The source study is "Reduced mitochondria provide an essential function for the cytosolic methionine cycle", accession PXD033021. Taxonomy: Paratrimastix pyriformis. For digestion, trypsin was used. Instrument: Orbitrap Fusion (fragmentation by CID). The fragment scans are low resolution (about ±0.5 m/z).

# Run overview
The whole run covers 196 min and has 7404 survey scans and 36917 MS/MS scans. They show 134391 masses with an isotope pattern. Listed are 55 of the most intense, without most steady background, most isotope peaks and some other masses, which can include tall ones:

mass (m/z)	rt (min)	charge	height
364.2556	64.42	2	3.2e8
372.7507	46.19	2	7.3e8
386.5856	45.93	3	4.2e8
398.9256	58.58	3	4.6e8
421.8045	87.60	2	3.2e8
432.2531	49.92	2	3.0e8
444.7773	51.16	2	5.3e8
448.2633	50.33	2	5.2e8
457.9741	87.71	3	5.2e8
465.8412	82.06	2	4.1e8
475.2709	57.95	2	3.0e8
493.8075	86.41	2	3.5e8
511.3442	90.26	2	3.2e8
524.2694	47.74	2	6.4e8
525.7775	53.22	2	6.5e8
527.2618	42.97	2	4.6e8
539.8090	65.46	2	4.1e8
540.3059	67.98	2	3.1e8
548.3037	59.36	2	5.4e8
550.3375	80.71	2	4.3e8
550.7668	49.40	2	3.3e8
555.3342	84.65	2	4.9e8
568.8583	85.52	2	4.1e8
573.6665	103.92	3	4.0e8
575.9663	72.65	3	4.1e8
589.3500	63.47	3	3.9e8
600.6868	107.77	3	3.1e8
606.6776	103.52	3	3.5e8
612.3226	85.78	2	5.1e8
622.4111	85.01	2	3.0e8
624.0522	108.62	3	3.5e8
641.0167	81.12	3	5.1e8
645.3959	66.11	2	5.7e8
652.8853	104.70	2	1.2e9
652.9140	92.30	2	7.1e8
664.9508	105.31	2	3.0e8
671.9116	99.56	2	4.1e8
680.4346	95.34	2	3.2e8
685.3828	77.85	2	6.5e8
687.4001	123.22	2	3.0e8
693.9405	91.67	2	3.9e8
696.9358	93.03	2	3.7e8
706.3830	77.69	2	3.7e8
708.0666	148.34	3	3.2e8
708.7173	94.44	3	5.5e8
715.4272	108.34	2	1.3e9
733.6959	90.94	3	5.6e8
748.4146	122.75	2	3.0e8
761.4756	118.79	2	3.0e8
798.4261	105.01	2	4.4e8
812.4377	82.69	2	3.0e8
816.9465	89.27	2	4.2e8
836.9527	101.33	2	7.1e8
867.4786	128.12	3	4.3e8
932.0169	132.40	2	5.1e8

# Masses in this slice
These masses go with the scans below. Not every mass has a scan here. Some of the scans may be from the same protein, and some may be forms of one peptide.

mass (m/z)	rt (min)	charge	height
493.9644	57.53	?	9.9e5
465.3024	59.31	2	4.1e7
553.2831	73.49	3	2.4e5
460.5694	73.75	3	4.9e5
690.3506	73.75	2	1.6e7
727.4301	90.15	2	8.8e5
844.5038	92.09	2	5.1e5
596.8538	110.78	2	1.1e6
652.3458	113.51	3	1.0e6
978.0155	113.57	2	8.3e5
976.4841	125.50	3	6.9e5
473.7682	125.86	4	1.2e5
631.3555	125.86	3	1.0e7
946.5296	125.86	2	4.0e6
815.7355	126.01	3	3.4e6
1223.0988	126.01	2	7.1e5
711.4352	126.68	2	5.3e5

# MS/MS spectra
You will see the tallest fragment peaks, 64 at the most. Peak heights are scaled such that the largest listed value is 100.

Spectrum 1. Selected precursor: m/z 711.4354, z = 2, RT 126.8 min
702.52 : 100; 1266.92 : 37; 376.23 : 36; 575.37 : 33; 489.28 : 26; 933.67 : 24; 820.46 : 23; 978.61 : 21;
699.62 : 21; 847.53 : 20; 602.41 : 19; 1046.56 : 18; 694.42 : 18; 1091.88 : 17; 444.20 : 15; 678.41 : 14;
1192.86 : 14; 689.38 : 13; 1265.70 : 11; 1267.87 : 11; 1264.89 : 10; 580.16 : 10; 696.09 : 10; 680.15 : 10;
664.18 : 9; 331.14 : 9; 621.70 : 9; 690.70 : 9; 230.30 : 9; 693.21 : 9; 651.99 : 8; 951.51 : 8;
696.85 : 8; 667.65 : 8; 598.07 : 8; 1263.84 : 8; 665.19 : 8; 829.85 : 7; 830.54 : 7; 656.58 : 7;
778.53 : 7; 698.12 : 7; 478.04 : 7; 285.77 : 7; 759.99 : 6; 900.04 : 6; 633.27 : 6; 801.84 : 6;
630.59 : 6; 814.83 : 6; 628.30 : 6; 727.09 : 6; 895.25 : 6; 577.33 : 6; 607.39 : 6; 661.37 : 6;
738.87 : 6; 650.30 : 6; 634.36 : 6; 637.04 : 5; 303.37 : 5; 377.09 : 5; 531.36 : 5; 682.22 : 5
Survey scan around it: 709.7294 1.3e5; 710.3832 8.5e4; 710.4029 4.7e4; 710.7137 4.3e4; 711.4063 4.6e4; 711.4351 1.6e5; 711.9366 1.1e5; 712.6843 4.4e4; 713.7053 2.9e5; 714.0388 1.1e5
Identified fragments: y1 (376.23); y2 (489.28); y3 (602.41); y5 (847.53); y6 (978.61); b1 (331.14); b2 (444.20); b3 (575.37); b5 (820.46); b7 (1046.56); y5-NH3 (830.54); a1 (303.37); a4 (678.41); prec-H2O²⁺ (702.52); y1 13C (377.09)
Sequences that fit: {"(tmt)-TLMMNLLK(tmt)": "99%"}
Protein: Acetyl-CoA synthetase (PAPYR_1269, A0ABQ8UX06)

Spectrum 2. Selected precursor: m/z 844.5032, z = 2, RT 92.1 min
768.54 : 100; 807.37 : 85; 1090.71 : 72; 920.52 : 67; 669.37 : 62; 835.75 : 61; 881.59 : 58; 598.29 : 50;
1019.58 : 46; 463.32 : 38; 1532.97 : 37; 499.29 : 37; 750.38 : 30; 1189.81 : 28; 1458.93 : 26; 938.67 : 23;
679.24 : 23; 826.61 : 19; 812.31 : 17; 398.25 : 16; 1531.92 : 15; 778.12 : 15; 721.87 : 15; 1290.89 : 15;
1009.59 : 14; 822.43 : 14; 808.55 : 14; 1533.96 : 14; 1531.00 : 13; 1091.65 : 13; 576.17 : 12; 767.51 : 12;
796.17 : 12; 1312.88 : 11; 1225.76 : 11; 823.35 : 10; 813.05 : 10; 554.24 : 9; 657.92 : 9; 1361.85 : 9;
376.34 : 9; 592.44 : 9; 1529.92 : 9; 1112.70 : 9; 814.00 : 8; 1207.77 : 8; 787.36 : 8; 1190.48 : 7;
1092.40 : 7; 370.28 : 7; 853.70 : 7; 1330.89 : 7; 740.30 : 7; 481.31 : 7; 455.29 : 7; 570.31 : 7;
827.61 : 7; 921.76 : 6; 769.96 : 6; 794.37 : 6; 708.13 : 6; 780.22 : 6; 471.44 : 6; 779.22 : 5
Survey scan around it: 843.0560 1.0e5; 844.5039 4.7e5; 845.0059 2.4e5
Identified fragments: y1 (376.34); y2 (463.32); y3 (592.44); y4 (679.24); y5 (750.38); y6 (807.37); y7 (920.52); y8 (1019.58); y9 (1090.71); y10 (1189.81); y11 (1290.89); y12 (1361.85); b2 (398.25); b3 (499.29); b4 (598.29); b5 (669.37); b6 (768.54); b7 (881.59); b8 (938.67); b9 (1009.59); b11 (1225.76); b3-H2O (481.31); b11-H2O (1207.77); a2 (370.28); a3 (471.44); a4 (570.31); prec-H2O²⁺ (835.75); y6 13C (808.55); y9 13C (1091.65)
Sequences that fit: {"(tmt)-PATVAVIGASESK(tmt)": "99%"}
Protein: Acetyl-CoA synthetase (PAPYR_1269, A0ABQ8UX06)

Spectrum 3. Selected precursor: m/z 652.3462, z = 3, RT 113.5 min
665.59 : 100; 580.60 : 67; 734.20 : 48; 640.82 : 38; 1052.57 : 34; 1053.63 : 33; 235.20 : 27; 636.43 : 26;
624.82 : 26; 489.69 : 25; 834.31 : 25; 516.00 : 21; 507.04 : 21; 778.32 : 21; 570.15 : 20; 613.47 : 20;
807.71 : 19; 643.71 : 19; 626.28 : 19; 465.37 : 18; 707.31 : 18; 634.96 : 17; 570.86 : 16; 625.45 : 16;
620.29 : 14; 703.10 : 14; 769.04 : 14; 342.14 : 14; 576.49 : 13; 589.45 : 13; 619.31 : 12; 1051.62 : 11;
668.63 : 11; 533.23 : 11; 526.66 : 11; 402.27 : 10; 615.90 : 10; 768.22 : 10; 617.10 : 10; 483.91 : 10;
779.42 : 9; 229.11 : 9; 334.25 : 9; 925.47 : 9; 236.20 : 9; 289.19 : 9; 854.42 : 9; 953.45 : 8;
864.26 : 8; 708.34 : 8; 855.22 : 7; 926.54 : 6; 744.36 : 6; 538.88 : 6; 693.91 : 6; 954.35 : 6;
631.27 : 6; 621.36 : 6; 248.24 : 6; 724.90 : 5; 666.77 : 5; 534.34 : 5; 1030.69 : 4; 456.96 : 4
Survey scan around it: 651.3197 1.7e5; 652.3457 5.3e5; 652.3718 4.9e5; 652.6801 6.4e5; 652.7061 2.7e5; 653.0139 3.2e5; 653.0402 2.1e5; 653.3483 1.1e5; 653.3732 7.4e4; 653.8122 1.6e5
Identified fragments: y2 (289.19); y3 (402.27); y4 (533.23); y5 (620.29); y6 (707.31); y7 (778.32); y8 (925.47); b5 (631.27); b6 (744.36); b8²⁺ (465.37); b9 (1030.69); b9²⁺ (516.00); b10²⁺ (589.45); b11²⁺ (624.82); b12²⁺ (668.63); b15²⁺ (834.31); b10-H2O²⁺ (580.60); b11-H2O²⁺ (615.90); y4 13C (534.34); y5 13C (621.36); y6 13C (708.34); y7 13C (779.42); y8 13C (926.54)
Sequences that fit: {"(tmt)-ASVSGLNATFASSMINR": "90%"}
Protein: Acetyl-CoA synthetase (PAPYR_1269, A0ABQ8UX06)

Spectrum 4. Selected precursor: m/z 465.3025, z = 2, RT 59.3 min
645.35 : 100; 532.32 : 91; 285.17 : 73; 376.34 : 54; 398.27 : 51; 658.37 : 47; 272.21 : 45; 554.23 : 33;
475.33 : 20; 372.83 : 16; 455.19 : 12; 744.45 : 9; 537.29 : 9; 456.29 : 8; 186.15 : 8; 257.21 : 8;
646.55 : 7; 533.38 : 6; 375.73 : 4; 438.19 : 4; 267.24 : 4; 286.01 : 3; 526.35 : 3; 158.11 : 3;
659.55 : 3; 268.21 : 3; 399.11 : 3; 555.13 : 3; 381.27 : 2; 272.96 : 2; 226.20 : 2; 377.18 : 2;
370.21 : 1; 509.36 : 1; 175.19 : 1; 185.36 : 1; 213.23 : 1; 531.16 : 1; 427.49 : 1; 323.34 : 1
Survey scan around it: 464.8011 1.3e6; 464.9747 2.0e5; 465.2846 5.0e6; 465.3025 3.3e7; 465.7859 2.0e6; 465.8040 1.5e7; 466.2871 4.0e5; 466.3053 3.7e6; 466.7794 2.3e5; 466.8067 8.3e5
Identified fragments: y1 (376.34); y2 (475.33); y3 (532.32); y4 (645.35); y5 (744.45); y5²⁺ (372.83); b2 (186.15); b3 (285.17); b4 (398.27); b5 (455.19); b6 (554.23); b3-H2O (267.24); b5-NH3 (438.19); b6-NH3 (537.29); a2 (158.11); a3 (257.21); a6 (526.35); y1 13C (377.18); b4 13C (399.11); y3 13C (533.38); b6 13C (555.13); y4 13C (646.55)
Sequences that fit: {"NAVLGVK(tmt)": "99%"}
Protein: Acetyl-CoA synthetase (PAPYR_1269, A0ABQ8UX06)

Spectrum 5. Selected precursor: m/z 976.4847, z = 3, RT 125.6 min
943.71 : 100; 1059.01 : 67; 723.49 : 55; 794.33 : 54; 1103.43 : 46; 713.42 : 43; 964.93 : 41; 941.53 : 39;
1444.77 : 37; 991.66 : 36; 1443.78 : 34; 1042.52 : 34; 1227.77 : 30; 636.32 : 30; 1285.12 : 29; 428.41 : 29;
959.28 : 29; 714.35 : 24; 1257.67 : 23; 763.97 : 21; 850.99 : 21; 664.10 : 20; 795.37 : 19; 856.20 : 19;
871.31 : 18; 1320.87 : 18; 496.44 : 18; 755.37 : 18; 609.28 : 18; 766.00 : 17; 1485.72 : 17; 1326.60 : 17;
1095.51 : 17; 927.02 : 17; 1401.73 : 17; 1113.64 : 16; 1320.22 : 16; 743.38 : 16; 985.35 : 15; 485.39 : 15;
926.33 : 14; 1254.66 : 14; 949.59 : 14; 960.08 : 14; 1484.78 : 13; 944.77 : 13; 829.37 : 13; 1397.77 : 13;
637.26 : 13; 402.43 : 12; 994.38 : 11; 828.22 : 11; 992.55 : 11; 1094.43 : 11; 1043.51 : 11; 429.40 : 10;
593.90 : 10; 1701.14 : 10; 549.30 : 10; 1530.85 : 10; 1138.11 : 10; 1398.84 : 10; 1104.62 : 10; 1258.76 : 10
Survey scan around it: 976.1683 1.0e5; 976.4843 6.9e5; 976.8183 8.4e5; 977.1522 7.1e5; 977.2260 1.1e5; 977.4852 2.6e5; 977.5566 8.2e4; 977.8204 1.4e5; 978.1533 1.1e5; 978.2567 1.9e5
Identified fragments: y3 (402.43); y4 (549.30); y5 (636.32); y6 (723.49); y7 (794.33); y8 (941.53); y9 (1042.52); y10 (1113.64); y11 (1227.77); y13 (1397.77); y14 (1484.78); y17²⁺ (871.31); b2 (428.41); b3 (485.39); b10 (1257.67); b12 (1443.78); b13 (1530.85); b13²⁺ (766.00); b15²⁺ (850.99); b17²⁺ (943.71); b18²⁺ (994.38); b20²⁺ (1103.43); b24²⁺ (1320.22); y10-H2O (1095.51); b11-H2O (1326.60); b23-H2O²⁺ (1254.66); b2 13C (429.40); y5 13C (637.26); y7 13C (795.37); y9 13C (1043.51); b10 13C (1258.76); y13 13C (1398.84); b12 13C (1444.77)
Sequences that fit: {"(tmt)-VVGPNC(cam)LGC(cam)ASVSGLNATFASSM(ox)INR": "99%"}
Protein: Acetyl-CoA synthetase (PAPYR_1269, A0ABQ8UX06)

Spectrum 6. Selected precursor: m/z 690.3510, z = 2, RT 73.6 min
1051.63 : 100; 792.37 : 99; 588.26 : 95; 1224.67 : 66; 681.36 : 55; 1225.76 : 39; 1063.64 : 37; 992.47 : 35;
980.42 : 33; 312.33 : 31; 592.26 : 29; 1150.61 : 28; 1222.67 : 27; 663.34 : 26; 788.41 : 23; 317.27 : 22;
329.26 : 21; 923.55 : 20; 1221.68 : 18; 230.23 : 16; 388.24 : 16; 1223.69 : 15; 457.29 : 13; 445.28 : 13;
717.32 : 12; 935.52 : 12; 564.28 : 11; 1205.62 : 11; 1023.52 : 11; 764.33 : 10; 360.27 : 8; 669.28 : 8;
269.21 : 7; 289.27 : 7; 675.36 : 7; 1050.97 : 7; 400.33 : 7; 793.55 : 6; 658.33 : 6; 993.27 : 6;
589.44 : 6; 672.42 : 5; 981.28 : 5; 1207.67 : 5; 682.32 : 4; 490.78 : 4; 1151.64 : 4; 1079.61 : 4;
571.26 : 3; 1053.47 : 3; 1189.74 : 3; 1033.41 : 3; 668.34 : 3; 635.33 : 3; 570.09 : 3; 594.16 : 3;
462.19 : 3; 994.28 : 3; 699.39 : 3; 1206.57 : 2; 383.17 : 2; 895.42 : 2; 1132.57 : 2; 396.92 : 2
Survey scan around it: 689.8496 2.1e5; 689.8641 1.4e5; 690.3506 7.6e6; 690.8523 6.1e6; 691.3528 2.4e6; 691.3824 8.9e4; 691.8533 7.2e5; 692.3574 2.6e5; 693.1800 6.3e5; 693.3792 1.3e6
Identified fragments: y3 (329.26); y4 (400.33); y5 (457.29); y6 (588.26); y7 (717.32); y8 (788.41); y9 (935.52); y10 (992.47); y11 (1063.64); b1 (317.27); b2 (388.24); b3 (445.28); b4 (592.26); b5 (663.34); b6 (792.37); b7 (923.55); b8 (980.42); b9 (1051.63); b11 (1205.62); y4-NH3 (383.17); y6-NH3 (571.26); y7-H2O (699.39); b9-H2O (1033.41); a1 (289.27); a2 (360.27); a4 (564.28); a5 (635.33); a9 (1023.52); prec-H2O²⁺ (681.36); y6 13C (589.44); b6 13C (793.55); b8 13C (981.28); b11 13C (1206.57)
Sequences that fit: {"(tmt)-SAGFAEMGAPGR": "99%"}
Protein: Acetyl-CoA synthetase (PAPYR_1269, A0ABQ8UX06)

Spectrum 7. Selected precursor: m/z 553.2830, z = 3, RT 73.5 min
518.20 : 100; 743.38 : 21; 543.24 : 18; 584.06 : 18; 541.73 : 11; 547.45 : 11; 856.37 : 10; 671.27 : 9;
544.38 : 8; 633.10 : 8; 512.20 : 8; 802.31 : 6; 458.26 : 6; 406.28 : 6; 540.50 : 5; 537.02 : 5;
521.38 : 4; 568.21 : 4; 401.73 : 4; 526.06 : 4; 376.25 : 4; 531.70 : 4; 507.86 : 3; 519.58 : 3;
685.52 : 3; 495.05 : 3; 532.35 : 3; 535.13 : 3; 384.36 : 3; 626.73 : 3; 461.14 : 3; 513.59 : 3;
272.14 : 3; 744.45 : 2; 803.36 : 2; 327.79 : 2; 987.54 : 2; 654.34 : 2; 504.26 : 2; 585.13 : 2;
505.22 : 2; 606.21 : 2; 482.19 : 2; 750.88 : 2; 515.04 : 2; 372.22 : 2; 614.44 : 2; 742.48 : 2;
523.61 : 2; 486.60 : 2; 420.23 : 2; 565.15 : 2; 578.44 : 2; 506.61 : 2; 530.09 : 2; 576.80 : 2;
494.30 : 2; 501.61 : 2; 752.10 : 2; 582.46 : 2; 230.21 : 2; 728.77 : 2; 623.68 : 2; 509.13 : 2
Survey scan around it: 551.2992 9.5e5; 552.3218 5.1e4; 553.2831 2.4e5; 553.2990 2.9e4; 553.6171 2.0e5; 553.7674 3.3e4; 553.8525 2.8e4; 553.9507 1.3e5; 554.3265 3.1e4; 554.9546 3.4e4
Identified fragments: y3 (406.28); y4 (543.24); y5 (671.27); y6 (802.31); y6²⁺ (401.73); y7²⁺ (458.26); b4 (614.44); b5 (743.38); b6 (856.37); b7 (987.54); b11²⁺ (742.48); prec-H2O³⁺ (547.45); y4 13C (544.38); b5 13C (744.45); y6 13C (803.36)
Sequences that fit: {"(tmt)-ALEAEIMQHC(cam)AR": "99%"}
Protein: Acetyl-CoA synthetase (PAPYR_1269, A0ABQ8UX06)

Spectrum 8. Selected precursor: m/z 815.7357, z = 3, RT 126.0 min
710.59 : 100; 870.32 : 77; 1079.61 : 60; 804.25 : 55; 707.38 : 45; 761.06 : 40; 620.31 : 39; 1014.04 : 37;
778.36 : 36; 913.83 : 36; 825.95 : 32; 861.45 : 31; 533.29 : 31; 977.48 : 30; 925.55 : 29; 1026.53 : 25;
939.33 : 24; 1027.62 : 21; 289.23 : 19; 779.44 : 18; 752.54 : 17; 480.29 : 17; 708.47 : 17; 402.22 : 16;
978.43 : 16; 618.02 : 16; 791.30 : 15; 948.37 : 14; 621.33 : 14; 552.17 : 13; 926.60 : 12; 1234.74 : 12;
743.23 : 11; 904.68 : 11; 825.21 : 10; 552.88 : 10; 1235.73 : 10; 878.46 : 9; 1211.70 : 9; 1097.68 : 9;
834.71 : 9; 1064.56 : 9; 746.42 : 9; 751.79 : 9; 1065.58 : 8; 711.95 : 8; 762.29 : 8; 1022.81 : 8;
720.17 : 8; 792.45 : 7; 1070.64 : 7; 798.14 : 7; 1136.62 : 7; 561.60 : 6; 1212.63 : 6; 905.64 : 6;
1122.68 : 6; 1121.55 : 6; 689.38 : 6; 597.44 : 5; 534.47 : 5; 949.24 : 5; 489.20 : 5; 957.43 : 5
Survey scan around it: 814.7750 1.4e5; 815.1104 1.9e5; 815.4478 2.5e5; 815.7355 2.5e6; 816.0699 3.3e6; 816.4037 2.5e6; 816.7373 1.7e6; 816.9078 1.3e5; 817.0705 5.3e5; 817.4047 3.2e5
Against scan 3, this peptide measures about 490.17 Da heavier. The peaks in common include that scan's y2, y3, y4, y5, y6, y7 and y8. Shifted by that mass, divided by the ion's charge: scan 3's b5 to 1121.55 (b9 here), b6 to 1234.74 (b10 here), b8²⁺ to 710.59 (b12²⁺ here), b9²⁺ to 761.06 (b13²⁺ here), b10²⁺ to 834.71 (b14²⁺ here).
Identified fragments: y2 (289.23); y3 (402.22); y4 (533.29); y5 (620.31); y6 (707.38); y7 (778.36); y8 (925.55); y9 (1026.53); y10 (1097.68); y11 (1211.70); b5 (791.30); b6 (878.46); b7 (977.48); b7²⁺ (489.20); b8 (1064.56); b9 (1121.55); b10 (1234.74); b10²⁺ (618.02); b12²⁺ (710.59); b13²⁺ (761.06); b14²⁺ (834.71); b15²⁺ (870.32); b16²⁺ (913.83); b17²⁺ (957.43); y6-H2O (689.38); y11-H2O²⁺ (597.44); b16-H2O²⁺ (904.68); y4 13C (534.47); y5 13C (621.33); y6 13C (708.47); y7 13C (779.44); b5 13C (792.45); y8 13C (926.60); b7 13C (978.43); y11 13C (1212.63); b10 13C (1235.73)
Sequences that fit: {"(tmt)-C(cam)LGC(cam)ASVSGLNATFASSMINR": "99%"}
Protein: Acetyl-CoA synthetase (PAPYR_1269, A0ABQ8UX06)

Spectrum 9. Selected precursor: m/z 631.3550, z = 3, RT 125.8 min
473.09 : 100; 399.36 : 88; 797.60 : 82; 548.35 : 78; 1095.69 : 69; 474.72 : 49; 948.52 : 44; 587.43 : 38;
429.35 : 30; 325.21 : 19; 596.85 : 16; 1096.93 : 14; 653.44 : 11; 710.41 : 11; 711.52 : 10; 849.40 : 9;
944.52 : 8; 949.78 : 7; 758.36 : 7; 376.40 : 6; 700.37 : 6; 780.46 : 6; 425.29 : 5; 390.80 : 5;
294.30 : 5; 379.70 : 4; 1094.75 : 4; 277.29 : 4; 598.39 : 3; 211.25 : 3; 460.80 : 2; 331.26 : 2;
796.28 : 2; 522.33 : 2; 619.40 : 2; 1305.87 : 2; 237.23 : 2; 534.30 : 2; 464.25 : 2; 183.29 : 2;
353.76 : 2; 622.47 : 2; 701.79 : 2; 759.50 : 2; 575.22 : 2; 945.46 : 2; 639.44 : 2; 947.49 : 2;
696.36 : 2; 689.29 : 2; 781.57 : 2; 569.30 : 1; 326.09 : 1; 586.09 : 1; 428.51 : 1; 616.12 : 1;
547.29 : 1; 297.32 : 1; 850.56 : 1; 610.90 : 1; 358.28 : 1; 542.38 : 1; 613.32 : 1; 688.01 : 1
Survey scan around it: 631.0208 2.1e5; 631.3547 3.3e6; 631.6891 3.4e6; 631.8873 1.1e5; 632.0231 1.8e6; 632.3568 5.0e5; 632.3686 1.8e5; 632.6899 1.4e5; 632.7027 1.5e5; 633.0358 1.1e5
Identified fragments: y1 (376.40); y2²⁺ (237.23); y3 (587.43); y3²⁺ (294.30); y4 (700.37); y5 (797.60); y5²⁺ (399.36); y6 (944.52); y6²⁺ (473.09); y7²⁺ (522.33); b1 (331.26); b6 (849.40); b6²⁺ (425.29); b7 (948.52); b7²⁺ (474.72); b8 (1095.69); b8²⁺ (548.35); b9²⁺ (596.85); b10 (1305.87); b10²⁺ (653.44); b11²⁺ (710.41); y5-NH3 (780.46); y5-NH3 13C (781.57); b6 13C (850.56); y6 13C (945.46)
Sequences that fit: {"(tmt)-TPFGGC(cam)VFPINPK(tmt)": "99%"}
Protein: Acetyl-CoA synthetase (PAPYR_1269, A0ABQ8UX06)

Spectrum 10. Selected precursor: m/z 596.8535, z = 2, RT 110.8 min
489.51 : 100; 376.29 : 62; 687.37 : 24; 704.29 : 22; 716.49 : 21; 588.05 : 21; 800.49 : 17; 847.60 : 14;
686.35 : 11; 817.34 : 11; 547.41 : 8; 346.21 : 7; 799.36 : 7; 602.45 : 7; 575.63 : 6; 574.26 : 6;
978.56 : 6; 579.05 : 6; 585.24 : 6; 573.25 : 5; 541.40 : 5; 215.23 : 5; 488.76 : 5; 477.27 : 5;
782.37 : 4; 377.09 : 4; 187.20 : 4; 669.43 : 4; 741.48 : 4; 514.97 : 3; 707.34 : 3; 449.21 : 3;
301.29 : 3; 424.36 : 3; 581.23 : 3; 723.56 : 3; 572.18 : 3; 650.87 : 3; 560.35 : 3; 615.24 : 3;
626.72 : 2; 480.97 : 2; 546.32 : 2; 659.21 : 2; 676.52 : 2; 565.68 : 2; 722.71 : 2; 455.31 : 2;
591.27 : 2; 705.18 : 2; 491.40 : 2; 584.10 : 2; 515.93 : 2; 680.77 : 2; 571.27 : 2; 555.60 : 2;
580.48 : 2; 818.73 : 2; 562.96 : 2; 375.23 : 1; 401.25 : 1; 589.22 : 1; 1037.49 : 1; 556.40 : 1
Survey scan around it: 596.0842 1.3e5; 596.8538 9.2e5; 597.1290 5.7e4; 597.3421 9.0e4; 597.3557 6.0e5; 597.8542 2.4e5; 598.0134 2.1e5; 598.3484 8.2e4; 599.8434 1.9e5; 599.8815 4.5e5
Compared with scan 1, this peptide measures about 229.16 Da lighter. Shared peaks include that scan's y1, y2, y3, y5 and y6. Moved by the same mass: scan 1's b2 to 215.23, b3 to 346.21, b5 to 591.27, b7 to 817.34.
Identified fragments: y1 (376.29); y2 (489.51); y3 (602.45); y4 (716.49); y5 (847.60); y5²⁺ (424.36); y6 (978.56); y7²⁺ (546.32); b2 (215.23); b3 (346.21); b4 (477.27); b5 (591.27); b6 (704.29); b7 (817.34); b5-H2O (573.25); b5-NH3 (574.26); b6-H2O (686.35); b6-NH3 (687.37); b7-H2O (799.36); b7-NH3 (800.49); a2 (187.20); a4 (449.21); prec-H2O²⁺ (588.05); y1 13C (377.09); b6 13C (705.18)
Sequences that fit: {"TLMMNLLK(tmt)": "99%"}
Protein: Acetyl-CoA synthetase (PAPYR_1269, A0ABQ8UX06)

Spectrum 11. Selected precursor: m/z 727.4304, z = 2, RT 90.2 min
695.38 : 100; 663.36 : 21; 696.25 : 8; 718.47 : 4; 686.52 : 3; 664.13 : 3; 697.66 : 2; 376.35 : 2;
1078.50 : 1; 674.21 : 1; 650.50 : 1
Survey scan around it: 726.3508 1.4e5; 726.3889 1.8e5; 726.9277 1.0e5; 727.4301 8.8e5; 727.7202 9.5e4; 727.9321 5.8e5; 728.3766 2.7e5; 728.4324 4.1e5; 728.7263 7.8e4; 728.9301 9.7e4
Identified fragments: y1 (376.35); b7 (1078.50); prec-H2O²⁺ (718.47)
Sequences that fit: {"(tmt)-TLM(ox)M(ox)NLLK(tmt)": "60%"}
Protein: Acetyl-CoA synthetase (PAPYR_1269, A0ABQ8UX06), if the peptide is right

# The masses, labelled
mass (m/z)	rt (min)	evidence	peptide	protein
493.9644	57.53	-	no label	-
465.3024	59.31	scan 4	NAVLGVK(tmt)	Acetyl-CoA synthetase (A0ABQ8UX06)
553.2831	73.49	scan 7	(tmt)-ALEAEIMQHC(cam)AR	Acetyl-CoA synthetase (A0ABQ8UX06)
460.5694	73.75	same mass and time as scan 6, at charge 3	(tmt)-SAGFAEMGAPGR	Acetyl-CoA synthetase (A0ABQ8UX06)
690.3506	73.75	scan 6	(tmt)-SAGFAEMGAPGR	Acetyl-CoA synthetase (A0ABQ8UX06)
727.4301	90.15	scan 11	(tmt)-TLM(ox)M(ox)NLLK(tmt) (uncertain)	Acetyl-CoA synthetase (A0ABQ8UX06), if the peptide is right
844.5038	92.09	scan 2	(tmt)-PATVAVIGASESK(tmt)	Acetyl-CoA synthetase (A0ABQ8UX06)
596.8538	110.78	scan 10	TLMMNLLK(tmt)	Acetyl-CoA synthetase (A0ABQ8UX06)
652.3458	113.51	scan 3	(tmt)-ASVSGLNATFASSMINR	Acetyl-CoA synthetase (A0ABQ8UX06)
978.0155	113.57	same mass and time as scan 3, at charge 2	(tmt)-ASVSGLNATFASSMINR	Acetyl-CoA synthetase (A0ABQ8UX06)
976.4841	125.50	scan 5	(tmt)-VVGPNC(cam)LGC(cam)ASVSGLNATFASSM(ox)INR	Acetyl-CoA synthetase (A0ABQ8UX06)
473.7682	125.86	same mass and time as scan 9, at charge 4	(tmt)-TPFGGC(cam)VFPINPK(tmt)	Acetyl-CoA synthetase (A0ABQ8UX06)
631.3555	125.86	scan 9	(tmt)-TPFGGC(cam)VFPINPK(tmt)	Acetyl-CoA synthetase (A0ABQ8UX06)
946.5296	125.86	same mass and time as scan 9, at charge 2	(tmt)-TPFGGC(cam)VFPINPK(tmt)	Acetyl-CoA synthetase (A0ABQ8UX06)
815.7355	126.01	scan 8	(tmt)-C(cam)LGC(cam)ASVSGLNATFASSMINR	Acetyl-CoA synthetase (A0ABQ8UX06)
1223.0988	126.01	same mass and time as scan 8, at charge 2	(tmt)-C(cam)LGC(cam)ASVSGLNATFASSMINR	Acetyl-CoA synthetase (A0ABQ8UX06)
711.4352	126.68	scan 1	(tmt)-TLMMNLLK(tmt)	Acetyl-CoA synthetase (A0ABQ8UX06)

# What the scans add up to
- Scans 1, 2, 3, 4, 5, 6, 7, 8, 9 and 10: 9 peptides of Acetyl-CoA synthetase (PAPYR_1269, A0ABQ8UX06). These scans cover residues 144-156, 161-181, 183-189, 232-255 and 260-285 of its 862 residues. Scan 11 may belong here too.